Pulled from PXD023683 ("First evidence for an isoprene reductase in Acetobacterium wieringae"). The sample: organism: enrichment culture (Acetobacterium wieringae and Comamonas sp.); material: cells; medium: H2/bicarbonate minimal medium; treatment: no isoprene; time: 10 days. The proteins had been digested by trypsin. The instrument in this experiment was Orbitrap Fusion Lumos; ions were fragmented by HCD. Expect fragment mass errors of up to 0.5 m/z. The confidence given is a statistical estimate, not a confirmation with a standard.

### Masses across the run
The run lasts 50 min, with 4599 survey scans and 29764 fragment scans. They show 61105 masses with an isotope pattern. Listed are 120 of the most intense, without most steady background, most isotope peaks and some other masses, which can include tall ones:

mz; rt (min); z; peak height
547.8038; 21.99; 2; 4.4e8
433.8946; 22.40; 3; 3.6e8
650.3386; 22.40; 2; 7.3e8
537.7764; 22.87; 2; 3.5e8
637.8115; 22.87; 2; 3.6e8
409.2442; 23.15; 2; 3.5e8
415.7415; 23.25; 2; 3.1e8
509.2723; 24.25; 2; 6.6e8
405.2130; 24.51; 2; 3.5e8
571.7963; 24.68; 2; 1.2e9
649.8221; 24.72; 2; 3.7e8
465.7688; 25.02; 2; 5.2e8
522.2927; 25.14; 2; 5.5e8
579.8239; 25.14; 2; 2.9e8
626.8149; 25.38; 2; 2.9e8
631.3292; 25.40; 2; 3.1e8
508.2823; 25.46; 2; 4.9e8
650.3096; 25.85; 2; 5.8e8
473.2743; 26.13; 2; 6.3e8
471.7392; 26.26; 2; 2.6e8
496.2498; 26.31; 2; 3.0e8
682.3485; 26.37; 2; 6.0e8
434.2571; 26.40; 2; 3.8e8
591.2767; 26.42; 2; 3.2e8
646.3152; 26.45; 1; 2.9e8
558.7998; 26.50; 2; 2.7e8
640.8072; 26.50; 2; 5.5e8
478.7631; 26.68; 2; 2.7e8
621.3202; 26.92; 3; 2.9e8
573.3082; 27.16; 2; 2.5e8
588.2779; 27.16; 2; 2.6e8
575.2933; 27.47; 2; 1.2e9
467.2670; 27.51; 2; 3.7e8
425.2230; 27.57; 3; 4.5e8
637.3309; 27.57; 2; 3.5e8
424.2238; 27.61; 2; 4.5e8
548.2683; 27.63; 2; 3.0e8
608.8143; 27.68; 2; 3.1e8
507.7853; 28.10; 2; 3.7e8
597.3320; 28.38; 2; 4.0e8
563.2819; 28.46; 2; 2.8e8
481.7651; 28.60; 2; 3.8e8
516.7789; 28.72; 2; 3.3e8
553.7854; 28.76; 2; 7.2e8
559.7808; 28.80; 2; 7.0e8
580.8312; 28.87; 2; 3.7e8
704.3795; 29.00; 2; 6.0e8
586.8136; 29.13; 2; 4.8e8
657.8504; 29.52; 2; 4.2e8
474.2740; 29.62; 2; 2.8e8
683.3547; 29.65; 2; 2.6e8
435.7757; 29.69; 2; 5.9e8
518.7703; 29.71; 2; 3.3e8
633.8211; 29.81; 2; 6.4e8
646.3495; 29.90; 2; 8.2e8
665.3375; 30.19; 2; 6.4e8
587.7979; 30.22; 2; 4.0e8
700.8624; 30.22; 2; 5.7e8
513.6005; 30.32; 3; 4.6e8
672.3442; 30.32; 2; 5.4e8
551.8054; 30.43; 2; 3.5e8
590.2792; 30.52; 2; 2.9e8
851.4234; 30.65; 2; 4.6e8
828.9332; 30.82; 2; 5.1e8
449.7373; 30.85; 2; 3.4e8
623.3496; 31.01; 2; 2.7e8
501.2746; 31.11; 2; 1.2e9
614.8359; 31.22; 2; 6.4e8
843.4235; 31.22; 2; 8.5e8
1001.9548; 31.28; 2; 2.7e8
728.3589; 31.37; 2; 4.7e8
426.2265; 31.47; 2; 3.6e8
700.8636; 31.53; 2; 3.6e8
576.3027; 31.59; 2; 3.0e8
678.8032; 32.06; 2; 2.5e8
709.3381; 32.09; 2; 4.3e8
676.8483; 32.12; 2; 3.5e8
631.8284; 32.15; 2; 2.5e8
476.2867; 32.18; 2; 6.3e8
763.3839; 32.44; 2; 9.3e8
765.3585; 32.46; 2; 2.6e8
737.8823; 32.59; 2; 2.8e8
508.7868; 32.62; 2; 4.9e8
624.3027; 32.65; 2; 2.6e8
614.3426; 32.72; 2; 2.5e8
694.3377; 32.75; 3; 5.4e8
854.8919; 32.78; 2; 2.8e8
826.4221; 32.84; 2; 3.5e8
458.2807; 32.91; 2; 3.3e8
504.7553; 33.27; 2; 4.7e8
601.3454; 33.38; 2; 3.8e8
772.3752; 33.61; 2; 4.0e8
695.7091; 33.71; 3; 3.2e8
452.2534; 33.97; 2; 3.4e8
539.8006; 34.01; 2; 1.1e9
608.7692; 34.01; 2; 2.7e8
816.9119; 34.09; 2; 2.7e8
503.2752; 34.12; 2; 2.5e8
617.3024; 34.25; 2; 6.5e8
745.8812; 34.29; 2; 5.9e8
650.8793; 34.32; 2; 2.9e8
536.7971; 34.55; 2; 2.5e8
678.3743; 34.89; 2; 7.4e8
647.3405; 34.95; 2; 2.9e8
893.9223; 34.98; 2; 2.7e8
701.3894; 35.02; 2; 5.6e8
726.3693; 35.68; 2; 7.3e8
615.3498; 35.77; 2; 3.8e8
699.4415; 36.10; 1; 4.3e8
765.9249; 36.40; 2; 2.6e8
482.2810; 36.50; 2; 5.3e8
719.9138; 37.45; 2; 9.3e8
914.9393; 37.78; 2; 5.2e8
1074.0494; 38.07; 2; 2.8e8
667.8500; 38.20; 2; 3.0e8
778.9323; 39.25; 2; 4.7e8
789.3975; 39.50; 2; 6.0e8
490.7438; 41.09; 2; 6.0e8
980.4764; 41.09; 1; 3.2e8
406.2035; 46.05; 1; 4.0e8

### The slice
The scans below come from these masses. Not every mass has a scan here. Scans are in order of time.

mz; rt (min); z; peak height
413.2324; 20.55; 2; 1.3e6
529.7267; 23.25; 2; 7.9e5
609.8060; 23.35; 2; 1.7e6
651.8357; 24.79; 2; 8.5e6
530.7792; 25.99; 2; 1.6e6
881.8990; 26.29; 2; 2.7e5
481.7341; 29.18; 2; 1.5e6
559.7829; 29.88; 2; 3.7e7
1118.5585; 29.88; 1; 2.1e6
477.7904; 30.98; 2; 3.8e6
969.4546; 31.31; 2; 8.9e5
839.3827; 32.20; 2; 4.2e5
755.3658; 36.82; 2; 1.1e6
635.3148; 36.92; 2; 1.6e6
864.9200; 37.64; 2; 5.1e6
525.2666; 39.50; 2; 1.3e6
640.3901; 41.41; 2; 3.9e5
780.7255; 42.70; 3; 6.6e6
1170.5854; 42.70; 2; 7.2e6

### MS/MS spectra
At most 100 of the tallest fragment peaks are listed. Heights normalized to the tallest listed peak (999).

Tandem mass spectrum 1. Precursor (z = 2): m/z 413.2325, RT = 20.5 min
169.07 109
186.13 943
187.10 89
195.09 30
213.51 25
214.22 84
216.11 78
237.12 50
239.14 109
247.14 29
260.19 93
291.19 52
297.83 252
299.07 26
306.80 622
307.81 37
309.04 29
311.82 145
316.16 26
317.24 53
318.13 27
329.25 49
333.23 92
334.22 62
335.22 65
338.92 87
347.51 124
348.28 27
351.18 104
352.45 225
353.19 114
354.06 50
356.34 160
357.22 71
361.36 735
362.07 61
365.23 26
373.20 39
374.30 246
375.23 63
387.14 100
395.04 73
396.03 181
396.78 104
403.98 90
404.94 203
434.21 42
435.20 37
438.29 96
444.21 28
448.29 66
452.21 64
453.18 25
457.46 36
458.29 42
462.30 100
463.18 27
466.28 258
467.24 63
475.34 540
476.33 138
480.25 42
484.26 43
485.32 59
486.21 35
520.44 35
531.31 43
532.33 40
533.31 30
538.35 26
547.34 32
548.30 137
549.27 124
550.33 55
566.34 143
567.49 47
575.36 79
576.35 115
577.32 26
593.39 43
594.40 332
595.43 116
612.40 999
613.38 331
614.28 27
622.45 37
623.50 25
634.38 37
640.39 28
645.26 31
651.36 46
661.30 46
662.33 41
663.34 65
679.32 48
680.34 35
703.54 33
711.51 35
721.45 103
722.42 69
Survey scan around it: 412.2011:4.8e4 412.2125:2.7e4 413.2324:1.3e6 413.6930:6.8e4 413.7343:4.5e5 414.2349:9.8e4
Peptide matches:
#1 NVHTNLK - 99%
Peak assignments: 186.13 [a2] | 214.22 [b2] | 260.19 [y2] | 306.80 [y5++] | 333.23 [b3-H2O] | 351.18 [b3] | 356.34 [y3-H2O or y6++] | 374.30 [y3] | 375.23 [y3 13C] | 452.21 [b4] | 453.18 [b4 13C] | 475.34 [y4] | 476.33 [y4 13C] | 548.30 [b5-H2O] | 566.34 [b5] | 567.49 [b5 13C] | 612.40 [y5] | 613.38 [y5 13C] | 679.32 [b6] | 711.51 [y6]

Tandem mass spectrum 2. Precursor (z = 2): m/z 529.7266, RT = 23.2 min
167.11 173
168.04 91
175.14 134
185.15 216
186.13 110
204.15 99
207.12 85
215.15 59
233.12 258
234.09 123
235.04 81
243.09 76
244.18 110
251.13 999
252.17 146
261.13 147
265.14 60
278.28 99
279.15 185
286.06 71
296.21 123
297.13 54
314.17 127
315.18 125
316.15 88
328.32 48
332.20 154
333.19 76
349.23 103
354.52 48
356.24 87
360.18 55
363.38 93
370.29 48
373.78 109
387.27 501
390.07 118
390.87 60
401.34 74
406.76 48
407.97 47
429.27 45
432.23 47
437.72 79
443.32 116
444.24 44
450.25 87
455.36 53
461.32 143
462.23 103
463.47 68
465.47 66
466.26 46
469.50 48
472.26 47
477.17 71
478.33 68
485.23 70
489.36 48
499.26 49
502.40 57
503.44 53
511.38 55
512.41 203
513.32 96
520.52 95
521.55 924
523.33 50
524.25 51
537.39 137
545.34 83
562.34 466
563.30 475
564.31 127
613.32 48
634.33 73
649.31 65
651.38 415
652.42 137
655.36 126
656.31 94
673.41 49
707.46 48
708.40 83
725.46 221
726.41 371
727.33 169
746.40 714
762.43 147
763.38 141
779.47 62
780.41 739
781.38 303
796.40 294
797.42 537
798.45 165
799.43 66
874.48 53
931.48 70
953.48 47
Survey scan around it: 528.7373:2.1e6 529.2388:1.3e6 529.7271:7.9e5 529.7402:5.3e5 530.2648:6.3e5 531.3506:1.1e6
Peptide matches:
#1 DYENSTAMK - 95%
Peak assignments: 251.13 [a2] | 261.13 [b2-H2O or y2-NH3] | 278.28 [y2] | 279.15 [b2] | 332.20 [y3-NH3] | 349.23 [y3] | 390.07 [b3-H2O] | 432.23 [y4-H2O] | 450.25 [y4] | 537.39 [y5] | 634.33 [y6-NH3] | 651.38 [y6] | 652.42 [y6 13C] | 762.43 [y7-H2O] | 780.41 [y7]

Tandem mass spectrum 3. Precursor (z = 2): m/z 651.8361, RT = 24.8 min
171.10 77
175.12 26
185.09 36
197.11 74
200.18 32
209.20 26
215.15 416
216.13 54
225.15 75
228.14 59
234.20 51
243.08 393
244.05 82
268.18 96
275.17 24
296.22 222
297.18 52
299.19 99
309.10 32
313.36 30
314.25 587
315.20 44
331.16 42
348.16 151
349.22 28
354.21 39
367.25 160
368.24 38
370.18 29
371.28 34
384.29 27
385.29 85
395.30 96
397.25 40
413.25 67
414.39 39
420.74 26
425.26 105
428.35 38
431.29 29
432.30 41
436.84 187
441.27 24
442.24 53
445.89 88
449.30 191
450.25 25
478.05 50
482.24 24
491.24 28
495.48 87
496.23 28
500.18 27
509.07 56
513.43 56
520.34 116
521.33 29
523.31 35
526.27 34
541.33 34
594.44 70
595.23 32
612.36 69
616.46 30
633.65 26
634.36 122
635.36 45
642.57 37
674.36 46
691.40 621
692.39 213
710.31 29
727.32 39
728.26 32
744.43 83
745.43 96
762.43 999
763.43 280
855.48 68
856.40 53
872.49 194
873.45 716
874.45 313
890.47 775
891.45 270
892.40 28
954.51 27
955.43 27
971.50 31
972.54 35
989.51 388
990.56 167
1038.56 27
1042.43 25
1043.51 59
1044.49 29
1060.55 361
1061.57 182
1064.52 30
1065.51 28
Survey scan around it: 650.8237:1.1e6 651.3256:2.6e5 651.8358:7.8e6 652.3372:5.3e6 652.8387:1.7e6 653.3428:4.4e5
Peptide matches:
#1 ELAVQAGNATNSK - 99%
Peak assignments: 215.15 [a2] | 225.15 [b2-H2O] | 234.20 [y2] | 243.08 [b2] | 296.22 [b3-H2O] | 314.25 [b3] | 331.16 [y3-NH3] | 348.16 [y3] | 385.29 [a4] | 395.30 [b4-H2O] | 413.25 [b4] | 431.29 [y4-H2O] | 436.84 [y9-H2O++] | 445.89 [y9++] | 449.30 [y4] | 450.25 [y4 13C] | 495.48 [y10++] | 513.43 [a5] | 520.34 [y5] | 521.33 [y5 13C] | 523.31 [b5-H2O] | 541.33 [b5] | 594.44 [b6-H2O] | 612.36 [b6] | 634.36 [y6] | 635.36 [y6 13C] | 674.36 [y7-NH3] | 691.40 [y7] | 692.39 [y7 13C] | 744.43 [y8-H2O] | 745.43 [y8-NH3] | 762.43 [y8] | 763.43 [y8 13C] | 872.49 [y9-H2O] | 873.45 [y9-NH3] | 874.45 [y9-NH3 13C] | 890.47 [y9] | 891.45 [y9 13C] | 971.50 [y10-H2O] | 972.54 [y10-NH3] | 989.51 [y10] | 990.56 [y10 13C] | 1043.51 [y11-NH3] | 1044.49 [y11-NH3 13C] | 1060.55 [y11] | 1061.57 [y11 13C]

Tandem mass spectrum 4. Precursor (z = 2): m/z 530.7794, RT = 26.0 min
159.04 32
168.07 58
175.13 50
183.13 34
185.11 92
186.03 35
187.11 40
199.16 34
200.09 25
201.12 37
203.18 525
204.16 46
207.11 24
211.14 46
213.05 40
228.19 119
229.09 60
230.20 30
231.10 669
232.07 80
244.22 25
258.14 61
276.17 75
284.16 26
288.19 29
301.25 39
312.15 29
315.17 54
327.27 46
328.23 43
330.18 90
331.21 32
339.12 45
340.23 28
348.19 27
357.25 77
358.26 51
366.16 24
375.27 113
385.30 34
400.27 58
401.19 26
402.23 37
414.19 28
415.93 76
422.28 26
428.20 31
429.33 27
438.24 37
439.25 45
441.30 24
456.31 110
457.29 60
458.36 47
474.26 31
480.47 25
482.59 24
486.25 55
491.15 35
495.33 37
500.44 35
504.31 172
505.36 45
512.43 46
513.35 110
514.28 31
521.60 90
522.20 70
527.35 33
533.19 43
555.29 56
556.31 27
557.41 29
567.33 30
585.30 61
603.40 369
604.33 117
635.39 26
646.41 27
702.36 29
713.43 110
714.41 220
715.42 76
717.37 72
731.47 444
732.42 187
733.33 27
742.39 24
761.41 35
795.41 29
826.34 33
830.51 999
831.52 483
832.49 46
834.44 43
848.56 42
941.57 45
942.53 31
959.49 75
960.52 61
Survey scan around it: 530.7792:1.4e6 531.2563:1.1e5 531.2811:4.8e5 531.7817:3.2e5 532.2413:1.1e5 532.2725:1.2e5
Peptide matches:
#1 TEVQVEVEK - 99%
Peak assignments: 203.18 [a2] | 213.05 [b2-H2O] | 231.10 [b2] | 258.14 [y2-H2O] | 276.17 [y2] | 312.15 [b3-H2O] | 330.18 [b3] | 375.27 [y3] | 486.25 [y4-H2O] | 504.31 [y4] | 505.36 [y4 13C] | 521.60 [precursor-H2O++] | 557.41 [b5] | 603.40 [y5] | 604.33 [y5 13C] | 713.43 [y6-H2O] | 714.41 [y6-NH3] | 715.42 [y6-NH3 13C] | 731.47 [y6] | 732.42 [y6 13C] | 830.51 [y7] | 831.52 [y7 13C] | 941.57 [y8-H2O] | 959.49 [y8]

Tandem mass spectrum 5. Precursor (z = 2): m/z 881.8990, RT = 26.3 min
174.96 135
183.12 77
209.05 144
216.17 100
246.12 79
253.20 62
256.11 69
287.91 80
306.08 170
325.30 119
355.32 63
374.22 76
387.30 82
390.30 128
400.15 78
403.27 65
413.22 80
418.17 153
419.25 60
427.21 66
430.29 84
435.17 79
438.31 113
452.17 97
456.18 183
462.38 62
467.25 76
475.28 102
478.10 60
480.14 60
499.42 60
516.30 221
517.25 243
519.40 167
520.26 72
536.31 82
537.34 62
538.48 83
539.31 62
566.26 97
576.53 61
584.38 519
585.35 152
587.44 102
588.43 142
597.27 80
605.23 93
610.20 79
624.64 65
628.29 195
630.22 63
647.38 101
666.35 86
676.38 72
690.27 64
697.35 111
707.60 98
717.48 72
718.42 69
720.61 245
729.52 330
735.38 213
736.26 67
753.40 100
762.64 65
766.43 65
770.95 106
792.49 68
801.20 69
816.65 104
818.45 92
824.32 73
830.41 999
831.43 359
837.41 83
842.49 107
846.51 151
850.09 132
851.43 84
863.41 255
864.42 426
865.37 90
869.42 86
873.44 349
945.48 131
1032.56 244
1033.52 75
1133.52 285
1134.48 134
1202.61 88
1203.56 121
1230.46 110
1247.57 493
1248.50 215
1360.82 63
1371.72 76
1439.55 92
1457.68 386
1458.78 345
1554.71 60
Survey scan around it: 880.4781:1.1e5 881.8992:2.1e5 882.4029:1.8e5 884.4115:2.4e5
Peptide matches:
#1 TGM(ox)PINTSDPSEVGADR - 99%
Peak assignments: 306.08 [b3] | 400.15 [y4-H2O] | 403.27 [b4] | 418.17 [y4] | 419.25 [y4 13C] | 516.30 [b5] | 517.25 [y5] | 628.29 [y6-H2O] | 630.22 [b6] | 729.52 [y14++] | 818.45 [b8] | 830.41 [y8] | 831.43 [y8 13C] | 945.48 [y9] | 1032.56 [y10] | 1033.52 [y10 13C] | 1133.52 [y11] | 1134.48 [y11 13C] | 1247.57 [y12] | 1248.50 [y12 13C] | 1457.68 [y14] | 1458.78 [y14 13C]

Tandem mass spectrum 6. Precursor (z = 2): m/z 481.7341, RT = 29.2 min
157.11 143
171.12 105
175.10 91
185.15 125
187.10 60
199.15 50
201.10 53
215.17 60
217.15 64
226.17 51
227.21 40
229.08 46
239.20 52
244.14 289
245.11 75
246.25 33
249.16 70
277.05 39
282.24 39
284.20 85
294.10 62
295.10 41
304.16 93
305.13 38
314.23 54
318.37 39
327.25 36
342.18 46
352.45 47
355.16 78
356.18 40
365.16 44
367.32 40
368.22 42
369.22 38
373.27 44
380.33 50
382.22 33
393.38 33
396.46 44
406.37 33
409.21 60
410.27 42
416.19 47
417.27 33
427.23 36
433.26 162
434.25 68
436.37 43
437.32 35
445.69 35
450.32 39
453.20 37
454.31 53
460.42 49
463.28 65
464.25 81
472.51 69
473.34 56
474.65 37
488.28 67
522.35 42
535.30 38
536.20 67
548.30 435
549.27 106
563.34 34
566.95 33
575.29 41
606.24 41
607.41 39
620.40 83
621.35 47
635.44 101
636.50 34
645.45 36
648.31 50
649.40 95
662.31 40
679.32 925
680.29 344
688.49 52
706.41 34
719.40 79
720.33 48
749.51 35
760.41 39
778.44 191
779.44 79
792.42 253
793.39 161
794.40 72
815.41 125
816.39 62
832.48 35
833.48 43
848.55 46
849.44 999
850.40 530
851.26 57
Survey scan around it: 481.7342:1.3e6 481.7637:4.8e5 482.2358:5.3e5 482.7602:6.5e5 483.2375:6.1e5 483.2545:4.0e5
Peptide matches:
#1 LGIMDEER - 99%
Peak assignments: 157.11 [y1-H2O] | 171.12 [b2] | 175.10 [y1] | 284.20 [b3] | 304.16 [y2] | 433.26 [y3] | 548.30 [y4] | 549.27 [y4 13C] | 662.31 [y5-NH3] | 679.32 [y5] | 680.29 [y5 13C] | 792.42 [y6] | 793.39 [y6 13C] | 849.44 [y7] | 850.40 [y7 13C]

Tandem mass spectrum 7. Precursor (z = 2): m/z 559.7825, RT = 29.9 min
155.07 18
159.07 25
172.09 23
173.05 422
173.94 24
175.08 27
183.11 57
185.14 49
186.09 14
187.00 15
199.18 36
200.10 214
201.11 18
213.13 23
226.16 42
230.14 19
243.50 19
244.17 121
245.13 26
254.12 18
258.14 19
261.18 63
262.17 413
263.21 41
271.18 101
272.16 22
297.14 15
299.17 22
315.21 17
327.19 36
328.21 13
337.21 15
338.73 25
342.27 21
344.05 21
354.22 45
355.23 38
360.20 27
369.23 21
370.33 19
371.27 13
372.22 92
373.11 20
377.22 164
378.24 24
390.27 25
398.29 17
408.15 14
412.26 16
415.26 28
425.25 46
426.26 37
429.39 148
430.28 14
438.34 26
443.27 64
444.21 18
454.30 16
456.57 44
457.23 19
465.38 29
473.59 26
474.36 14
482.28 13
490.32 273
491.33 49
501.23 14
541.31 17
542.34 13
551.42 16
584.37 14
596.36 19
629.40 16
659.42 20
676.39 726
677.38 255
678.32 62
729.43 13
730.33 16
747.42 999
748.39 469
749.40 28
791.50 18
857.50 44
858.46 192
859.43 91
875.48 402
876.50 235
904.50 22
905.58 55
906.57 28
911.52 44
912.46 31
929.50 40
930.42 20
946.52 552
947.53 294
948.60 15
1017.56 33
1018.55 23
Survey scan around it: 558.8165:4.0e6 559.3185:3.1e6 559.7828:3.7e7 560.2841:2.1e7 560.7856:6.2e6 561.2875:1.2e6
Peptide matches:
#1 TAAQAWIDSR - 99%
Peak assignments: 159.07 [imm W] | 173.05 [b2] | 175.08 [y1] | 226.16 [b3-H2O] | 244.17 [b3] | 262.17 [y2] | 338.73 [y5++] | 354.22 [b4-H2O] | 360.20 [y3-NH3] | 372.22 [b4] | 373.11 [b4 13C] | 377.22 [y3] | 378.24 [y3 13C] | 415.26 [a5] | 425.25 [b5-H2O] | 429.39 [y7-H2O++] | 438.34 [y7++] | 443.27 [b5] | 444.21 [b5 13C] | 490.32 [y4] | 491.33 [y4 13C] | 676.39 [y5] | 677.38 [y5 13C] | 747.42 [y6] | 748.39 [y6 13C] | 858.46 [y7-NH3] | 859.43 [y7-NH3 13C] | 875.48 [y7] | 876.50 [y7 13C] | 929.50 [y8-NH3] | 930.42 [y8-NH3 13C] | 946.52 [y8] | 947.53 [y8 13C] | 1017.56 [y9] | 1018.55 [y9 13C]

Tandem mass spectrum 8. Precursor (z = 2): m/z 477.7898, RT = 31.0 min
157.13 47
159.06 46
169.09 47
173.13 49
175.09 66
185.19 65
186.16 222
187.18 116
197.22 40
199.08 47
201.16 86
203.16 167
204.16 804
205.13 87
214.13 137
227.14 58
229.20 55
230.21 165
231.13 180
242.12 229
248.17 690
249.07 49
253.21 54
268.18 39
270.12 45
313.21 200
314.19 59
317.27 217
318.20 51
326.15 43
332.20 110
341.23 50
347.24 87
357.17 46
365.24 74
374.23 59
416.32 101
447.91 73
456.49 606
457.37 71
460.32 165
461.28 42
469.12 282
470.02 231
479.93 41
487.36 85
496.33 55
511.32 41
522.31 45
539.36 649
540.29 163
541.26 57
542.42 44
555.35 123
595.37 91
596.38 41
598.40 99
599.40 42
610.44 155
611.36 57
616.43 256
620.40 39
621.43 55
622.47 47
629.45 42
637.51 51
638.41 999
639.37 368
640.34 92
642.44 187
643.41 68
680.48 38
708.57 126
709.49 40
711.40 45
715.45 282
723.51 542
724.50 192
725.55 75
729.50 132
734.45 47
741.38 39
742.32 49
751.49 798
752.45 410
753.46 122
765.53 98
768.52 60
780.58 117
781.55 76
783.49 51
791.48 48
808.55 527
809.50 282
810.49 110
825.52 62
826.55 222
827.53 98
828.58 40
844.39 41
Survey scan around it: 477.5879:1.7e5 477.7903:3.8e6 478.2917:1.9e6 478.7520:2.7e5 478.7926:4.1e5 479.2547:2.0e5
Peptide matches:
#1 (carb)-LRPEVLGK - 85%
#2 something unlisted - 15%
Peak assignments: 157.13 [b1] | 186.16 [y2-H2O] | 204.16 [y2] | 313.21 [b2] | 317.27 [y3] | 416.32 [y4] | 469.12 [precursor-H2O++] | 522.31 [b4-NH3] | 539.36 [b4] | 540.29 [b4 13C] | 610.44 [a5] | 620.40 [b5-H2O] | 621.43 [b5-NH3] | 638.41 [b5] | 639.37 [b5 13C] | 642.44 [y6] | 643.41 [y6 13C] | 734.45 [b6-NH3] | 751.49 [b6] | 752.45 [b6 13C] | 791.48 [b7-NH3] | 808.55 [b7] | 809.50 [b7 13C]

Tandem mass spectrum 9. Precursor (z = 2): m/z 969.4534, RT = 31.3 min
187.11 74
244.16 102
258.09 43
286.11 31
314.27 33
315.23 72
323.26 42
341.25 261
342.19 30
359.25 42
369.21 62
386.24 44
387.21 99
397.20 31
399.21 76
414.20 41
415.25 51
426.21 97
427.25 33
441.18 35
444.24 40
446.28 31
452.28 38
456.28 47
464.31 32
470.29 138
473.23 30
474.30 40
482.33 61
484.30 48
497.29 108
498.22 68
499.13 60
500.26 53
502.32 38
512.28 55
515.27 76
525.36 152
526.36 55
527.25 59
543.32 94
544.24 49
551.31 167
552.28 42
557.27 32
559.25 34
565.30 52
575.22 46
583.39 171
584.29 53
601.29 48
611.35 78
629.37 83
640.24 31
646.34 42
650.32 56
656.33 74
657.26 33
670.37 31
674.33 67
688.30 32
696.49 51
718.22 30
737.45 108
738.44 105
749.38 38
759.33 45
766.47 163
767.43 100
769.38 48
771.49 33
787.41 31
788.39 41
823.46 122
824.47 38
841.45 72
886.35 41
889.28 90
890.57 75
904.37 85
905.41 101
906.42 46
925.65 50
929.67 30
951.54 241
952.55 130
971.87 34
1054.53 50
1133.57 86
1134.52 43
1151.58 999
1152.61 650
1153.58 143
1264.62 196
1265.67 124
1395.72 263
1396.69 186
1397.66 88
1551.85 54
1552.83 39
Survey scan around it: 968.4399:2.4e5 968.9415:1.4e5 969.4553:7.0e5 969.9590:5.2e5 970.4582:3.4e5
Peptide matches:
#1 EAGEGVMLPSTESVSTDTK - 99%
Peak assignments: 258.09 [b3] | 359.25 [a4] | 369.21 [b4-H2O] | 387.21 [b4] | 426.21 [b5-H2O] | 427.25 [b5-H2O 13C] | 444.24 [b5] | 446.28 [y4-H2O] | 464.31 [y4] | 484.30 [y9++] | 515.27 [a6] | 525.36 [b6-H2O] | 526.36 [b6-H2O 13C] | 543.32 [b6] | 551.31 [y5] | 552.28 [y5 13C] | 646.34 [a7] | 650.32 [y6] | 656.33 [b7-H2O] | 674.33 [b7] | 737.45 [y7] | 759.33 [a8] | 769.38 [b8-H2O] | 787.41 [b8] | 1133.57 [y11-H2O] | 1151.58 [y11] | 1152.61 [y11 13C] | 1264.62 [y12] | 1265.67 [y12 13C] | 1395.72 [y13] | 1396.69 [y13 13C] | 1551.85 [y15] | 1552.83 [y15 13C]

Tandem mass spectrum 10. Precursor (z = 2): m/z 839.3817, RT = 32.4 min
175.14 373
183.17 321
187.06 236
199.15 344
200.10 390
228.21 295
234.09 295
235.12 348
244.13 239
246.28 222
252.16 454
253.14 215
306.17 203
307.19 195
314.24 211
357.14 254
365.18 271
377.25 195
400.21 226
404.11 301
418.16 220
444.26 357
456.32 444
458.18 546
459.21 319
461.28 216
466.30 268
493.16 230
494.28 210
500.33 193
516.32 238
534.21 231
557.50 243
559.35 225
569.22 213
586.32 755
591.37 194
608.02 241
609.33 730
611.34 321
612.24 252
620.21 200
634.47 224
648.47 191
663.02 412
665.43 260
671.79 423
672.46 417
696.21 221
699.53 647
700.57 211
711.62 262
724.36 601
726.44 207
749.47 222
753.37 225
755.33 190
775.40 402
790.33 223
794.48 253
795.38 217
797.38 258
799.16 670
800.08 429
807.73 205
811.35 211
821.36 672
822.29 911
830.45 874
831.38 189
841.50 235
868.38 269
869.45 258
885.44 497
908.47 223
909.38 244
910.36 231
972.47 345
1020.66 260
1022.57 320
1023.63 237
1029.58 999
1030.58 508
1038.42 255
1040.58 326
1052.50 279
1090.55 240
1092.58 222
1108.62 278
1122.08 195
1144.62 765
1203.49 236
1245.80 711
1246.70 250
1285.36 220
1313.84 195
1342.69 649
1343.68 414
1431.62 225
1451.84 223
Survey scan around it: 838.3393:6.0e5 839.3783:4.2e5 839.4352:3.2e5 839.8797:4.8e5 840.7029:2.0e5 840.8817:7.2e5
Peptide matches: no confident match

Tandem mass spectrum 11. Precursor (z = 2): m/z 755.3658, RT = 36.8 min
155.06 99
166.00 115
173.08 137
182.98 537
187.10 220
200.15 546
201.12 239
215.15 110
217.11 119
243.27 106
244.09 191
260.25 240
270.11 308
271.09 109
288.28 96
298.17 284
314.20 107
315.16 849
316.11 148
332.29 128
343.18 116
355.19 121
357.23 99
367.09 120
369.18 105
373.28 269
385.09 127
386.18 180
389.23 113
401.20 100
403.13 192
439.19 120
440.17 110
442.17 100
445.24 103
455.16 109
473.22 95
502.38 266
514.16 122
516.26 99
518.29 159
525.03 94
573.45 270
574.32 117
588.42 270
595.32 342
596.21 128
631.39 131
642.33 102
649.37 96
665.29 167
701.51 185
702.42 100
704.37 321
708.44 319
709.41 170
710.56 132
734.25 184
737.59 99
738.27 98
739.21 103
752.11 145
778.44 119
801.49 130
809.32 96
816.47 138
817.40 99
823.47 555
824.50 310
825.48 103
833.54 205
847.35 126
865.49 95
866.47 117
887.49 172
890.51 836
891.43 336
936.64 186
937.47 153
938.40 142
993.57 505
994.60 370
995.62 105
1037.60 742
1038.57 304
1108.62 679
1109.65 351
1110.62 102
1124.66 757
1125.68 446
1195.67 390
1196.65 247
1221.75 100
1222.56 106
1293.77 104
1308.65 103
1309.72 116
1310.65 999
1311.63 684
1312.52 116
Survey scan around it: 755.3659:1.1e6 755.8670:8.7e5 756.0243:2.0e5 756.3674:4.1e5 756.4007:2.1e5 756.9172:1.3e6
Peptide matches:
#1 AQDASFGEMAEIIK - 99%
Peak assignments: 200.15 [b2] | 260.25 [y2] | 298.17 [b3-NH3] | 315.16 [b3] | 369.18 [b4-NH3] | 373.28 [y3] | 386.18 [b4] | 445.24 [a5] | 455.16 [b5-H2O] | 473.22 [b5] | 502.38 [y4] | 573.45 [y5] | 574.32 [y5 13C] | 704.37 [y6] | 816.47 [y7-NH3] | 833.54 [y7] | 890.51 [y8] | 891.43 [y8 13C] | 1037.60 [y9] | 1038.57 [y9 13C] | 1124.66 [y10] | 1125.68 [y10 13C] | 1195.67 [y11] | 1196.65 [y11 13C] | 1310.65 [y12] | 1311.63 [y12 13C]

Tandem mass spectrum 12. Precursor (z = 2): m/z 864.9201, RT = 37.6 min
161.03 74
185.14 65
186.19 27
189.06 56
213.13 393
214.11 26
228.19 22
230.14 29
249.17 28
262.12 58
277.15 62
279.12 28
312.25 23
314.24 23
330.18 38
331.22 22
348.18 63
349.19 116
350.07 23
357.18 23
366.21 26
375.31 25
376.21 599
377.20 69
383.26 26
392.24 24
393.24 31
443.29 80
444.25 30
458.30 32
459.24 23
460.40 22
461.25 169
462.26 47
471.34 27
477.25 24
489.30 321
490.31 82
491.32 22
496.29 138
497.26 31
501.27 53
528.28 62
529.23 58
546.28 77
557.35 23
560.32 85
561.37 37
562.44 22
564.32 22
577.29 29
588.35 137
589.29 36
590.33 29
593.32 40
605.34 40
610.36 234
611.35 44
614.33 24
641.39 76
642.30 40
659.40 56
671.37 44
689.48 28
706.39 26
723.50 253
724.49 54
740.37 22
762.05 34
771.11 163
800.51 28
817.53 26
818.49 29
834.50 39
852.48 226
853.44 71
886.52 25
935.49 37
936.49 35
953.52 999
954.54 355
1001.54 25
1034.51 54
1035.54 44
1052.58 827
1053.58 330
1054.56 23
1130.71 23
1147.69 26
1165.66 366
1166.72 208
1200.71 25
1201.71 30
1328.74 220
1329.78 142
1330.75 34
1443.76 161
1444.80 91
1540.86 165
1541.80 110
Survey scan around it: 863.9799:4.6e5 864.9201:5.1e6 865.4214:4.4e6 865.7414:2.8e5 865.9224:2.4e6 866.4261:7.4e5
Peptide matches:
#1 STPDYLVTELNFSDK - 99%
Peak assignments: 189.06 [b2] | 262.12 [y2] | 349.19 [y3] | 350.07 [y3 13C] | 383.26 [b4-H2O] | 477.25 [y8++] | 496.29 [y4] | 497.26 [y4 13C] | 546.28 [b5-H2O] | 564.32 [b5] | 593.32 [y5-NH3] | 610.36 [y5] | 611.35 [y5 13C] | 659.40 [b6-H2O] | 706.39 [y6-NH3] | 723.50 [y6] | 724.49 [y6 13C] | 771.11 [y13++] | 834.50 [y7-H2O] | 852.48 [y7] | 853.44 [y7 13C] | 935.49 [y8-H2O] | 953.52 [y8] | 954.54 [y8 13C] | 1034.51 [y9-H2O] | 1052.58 [y9] | 1053.58 [y9 13C] | 1147.69 [y10-H2O] | 1165.66 [y10] | 1166.72 [y10 13C] | 1328.74 [y11] | 1329.78 [y11 13C] | 1443.76 [y12] | 1444.80 [y12 13C] | 1540.86 [y13] | 1541.80 [y13 13C]

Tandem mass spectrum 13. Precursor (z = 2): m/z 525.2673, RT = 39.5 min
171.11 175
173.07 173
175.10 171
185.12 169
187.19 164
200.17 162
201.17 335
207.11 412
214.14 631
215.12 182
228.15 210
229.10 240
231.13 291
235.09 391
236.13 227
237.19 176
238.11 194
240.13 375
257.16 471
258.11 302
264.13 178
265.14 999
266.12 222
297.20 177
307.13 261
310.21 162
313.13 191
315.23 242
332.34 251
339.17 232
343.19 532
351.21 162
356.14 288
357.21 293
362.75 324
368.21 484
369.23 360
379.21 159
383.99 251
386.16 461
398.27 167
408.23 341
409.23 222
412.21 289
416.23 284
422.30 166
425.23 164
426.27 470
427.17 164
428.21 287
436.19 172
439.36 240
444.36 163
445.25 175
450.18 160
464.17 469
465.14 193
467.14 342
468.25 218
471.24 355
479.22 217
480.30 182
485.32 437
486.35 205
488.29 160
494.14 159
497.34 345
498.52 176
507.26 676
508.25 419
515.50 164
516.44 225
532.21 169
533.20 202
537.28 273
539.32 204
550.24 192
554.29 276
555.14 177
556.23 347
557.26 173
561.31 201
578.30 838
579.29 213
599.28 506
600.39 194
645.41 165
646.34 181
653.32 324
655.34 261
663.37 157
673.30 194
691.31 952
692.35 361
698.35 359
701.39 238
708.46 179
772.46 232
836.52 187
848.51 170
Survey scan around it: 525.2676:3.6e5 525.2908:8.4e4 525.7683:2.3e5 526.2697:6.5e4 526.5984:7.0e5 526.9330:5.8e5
Peptide matches:
#1 (carb)-AVEQQVSFV - 40%
#2 something unlisted - 60%
Peak assignments: 214.14 [b2] | 265.14 [y2] | 315.23 [a3] | 343.19 [b3] | 471.24 [b4] | 516.44 [precursor-H2O++] | 561.31 [y5-H2O] | 579.29 [y5] | 599.28 [b5] | 600.39 [b5 13C] | 698.35 [b6] | 836.52 [y7]

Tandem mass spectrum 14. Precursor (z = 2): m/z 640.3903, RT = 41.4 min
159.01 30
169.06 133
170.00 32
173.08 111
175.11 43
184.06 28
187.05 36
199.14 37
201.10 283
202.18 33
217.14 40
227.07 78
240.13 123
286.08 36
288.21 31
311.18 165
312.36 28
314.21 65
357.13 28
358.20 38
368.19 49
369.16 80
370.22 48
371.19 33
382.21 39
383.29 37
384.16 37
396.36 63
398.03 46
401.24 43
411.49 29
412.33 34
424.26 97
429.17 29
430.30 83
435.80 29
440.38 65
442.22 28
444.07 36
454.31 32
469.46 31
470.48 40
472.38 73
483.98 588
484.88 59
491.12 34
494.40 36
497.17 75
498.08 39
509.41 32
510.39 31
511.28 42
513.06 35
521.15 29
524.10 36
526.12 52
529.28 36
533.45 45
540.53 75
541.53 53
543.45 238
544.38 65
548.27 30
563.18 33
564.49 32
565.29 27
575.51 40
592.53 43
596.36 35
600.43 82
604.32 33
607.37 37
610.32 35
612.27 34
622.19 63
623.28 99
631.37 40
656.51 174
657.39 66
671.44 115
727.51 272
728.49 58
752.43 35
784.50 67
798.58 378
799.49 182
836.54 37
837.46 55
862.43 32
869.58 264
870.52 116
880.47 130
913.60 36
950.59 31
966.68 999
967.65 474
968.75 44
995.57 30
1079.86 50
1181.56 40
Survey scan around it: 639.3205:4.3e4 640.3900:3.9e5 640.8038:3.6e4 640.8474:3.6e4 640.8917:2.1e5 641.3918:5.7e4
Peptide matches:
#1 AEIPAAAIAAIIR - 99%
Peak assignments: 173.08 [a2] | 175.11 [y1] | 201.10 [b2] | 288.21 [y2] | 314.21 [b3] | 401.24 [y3] | 472.38 [y4] | 483.98 [y10++] | 543.45 [y5] | 544.38 [y5 13C] | 656.51 [y6] | 657.39 [y6 13C] | 727.51 [y7] | 728.49 [y7 13C] | 798.58 [y8] | 799.49 [y8 13C] | 869.58 [y9] | 870.52 [y9 13C] | 966.68 [y10] | 967.65 [y10 13C]

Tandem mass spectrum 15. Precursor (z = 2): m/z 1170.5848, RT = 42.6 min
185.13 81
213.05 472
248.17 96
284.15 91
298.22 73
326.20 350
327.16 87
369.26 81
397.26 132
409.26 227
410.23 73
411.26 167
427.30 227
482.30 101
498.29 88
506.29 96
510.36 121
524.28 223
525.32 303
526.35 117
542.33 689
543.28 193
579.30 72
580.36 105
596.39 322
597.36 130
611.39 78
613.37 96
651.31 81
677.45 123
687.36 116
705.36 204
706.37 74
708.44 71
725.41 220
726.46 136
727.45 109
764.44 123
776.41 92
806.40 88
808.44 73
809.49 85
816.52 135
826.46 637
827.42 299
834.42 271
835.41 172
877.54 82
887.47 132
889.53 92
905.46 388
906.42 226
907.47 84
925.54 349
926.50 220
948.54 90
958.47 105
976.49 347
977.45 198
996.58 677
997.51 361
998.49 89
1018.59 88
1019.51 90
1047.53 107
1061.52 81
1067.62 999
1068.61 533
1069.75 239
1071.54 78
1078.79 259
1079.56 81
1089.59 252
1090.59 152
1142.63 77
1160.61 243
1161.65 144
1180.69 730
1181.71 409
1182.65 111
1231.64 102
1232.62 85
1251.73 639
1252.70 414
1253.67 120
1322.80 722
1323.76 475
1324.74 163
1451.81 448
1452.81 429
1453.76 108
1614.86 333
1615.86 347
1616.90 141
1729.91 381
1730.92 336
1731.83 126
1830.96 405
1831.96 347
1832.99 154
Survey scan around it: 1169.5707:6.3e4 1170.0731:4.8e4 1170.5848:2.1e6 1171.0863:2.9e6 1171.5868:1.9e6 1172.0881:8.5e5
Peptide matches:
#1 IAPDLTDYEAALAAVTEANYTK - 99%
Peak assignments: 185.13 [b2] | 248.17 [y2] | 369.26 [a4] | 397.26 [b4] | 411.26 [y3] | 482.30 [a5] | 510.36 [b5] | 525.32 [y4] | 526.35 [y4 13C] | 579.30 [y5-NH3] | 596.39 [y5] | 597.36 [y5 13C] | 611.39 [b6] | 725.41 [y6] | 726.46 [b7] | 808.44 [y7-H2O] | 809.49 [y7-NH3] | 826.46 [y7] | 827.42 [y7 13C] | 889.53 [b8] | 925.54 [y8] | 926.50 [y8 13C] | 996.58 [y9] | 997.51 [y9 13C] | 1018.59 [b9] | 1061.52 [a10] | 1067.62 [y10] | 1068.61 [y10 13C] | 1071.54 [b10-H2O] | 1078.79 [y20++] | 1089.59 [b10] | 1090.59 [b10 13C] | 1142.63 [b11-H2O] | 1160.61 [b11] | 1180.69 [y11] | 1181.71 [y11 13C] | 1251.73 [y12] | 1252.70 [y12 13C] | 1322.80 [y13] | 1323.76 [y13 13C] | 1451.81 [y14] | 1452.81 [y14 13C] | 1614.86 [y15] | 1729.91 [y16] | 1730.92 [y16 13C] | 1830.96 [y17] | 1831.96 [y17 13C]

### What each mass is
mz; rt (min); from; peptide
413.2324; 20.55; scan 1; NVHTNLK
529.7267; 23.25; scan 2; DYENSTAMK
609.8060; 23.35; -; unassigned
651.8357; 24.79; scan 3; ELAVQAGNATNSK
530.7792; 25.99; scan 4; TEVQVEVEK
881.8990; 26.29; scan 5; TGM(ox)PINTSDPSEVGADR
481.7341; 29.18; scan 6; LGIMDEER
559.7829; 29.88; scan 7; TAAQAWIDSR
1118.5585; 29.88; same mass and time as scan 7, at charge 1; TAAQAWIDSR
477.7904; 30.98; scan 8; (carb)-LRPEVLGK
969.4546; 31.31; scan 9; EAGEGVMLPSTESVSTDTK
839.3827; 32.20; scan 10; unassigned
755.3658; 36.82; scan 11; AQDASFGEMAEIIK
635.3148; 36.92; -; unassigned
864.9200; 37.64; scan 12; STPDYLVTELNFSDK
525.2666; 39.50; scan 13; (carb)-AVEQQVSFV (only a guess)
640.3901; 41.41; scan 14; AEIPAAAIAAIIR
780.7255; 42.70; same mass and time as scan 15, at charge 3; IAPDLTDYEAALAAVTEANYTK
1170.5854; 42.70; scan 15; IAPDLTDYEAALAAVTEANYTK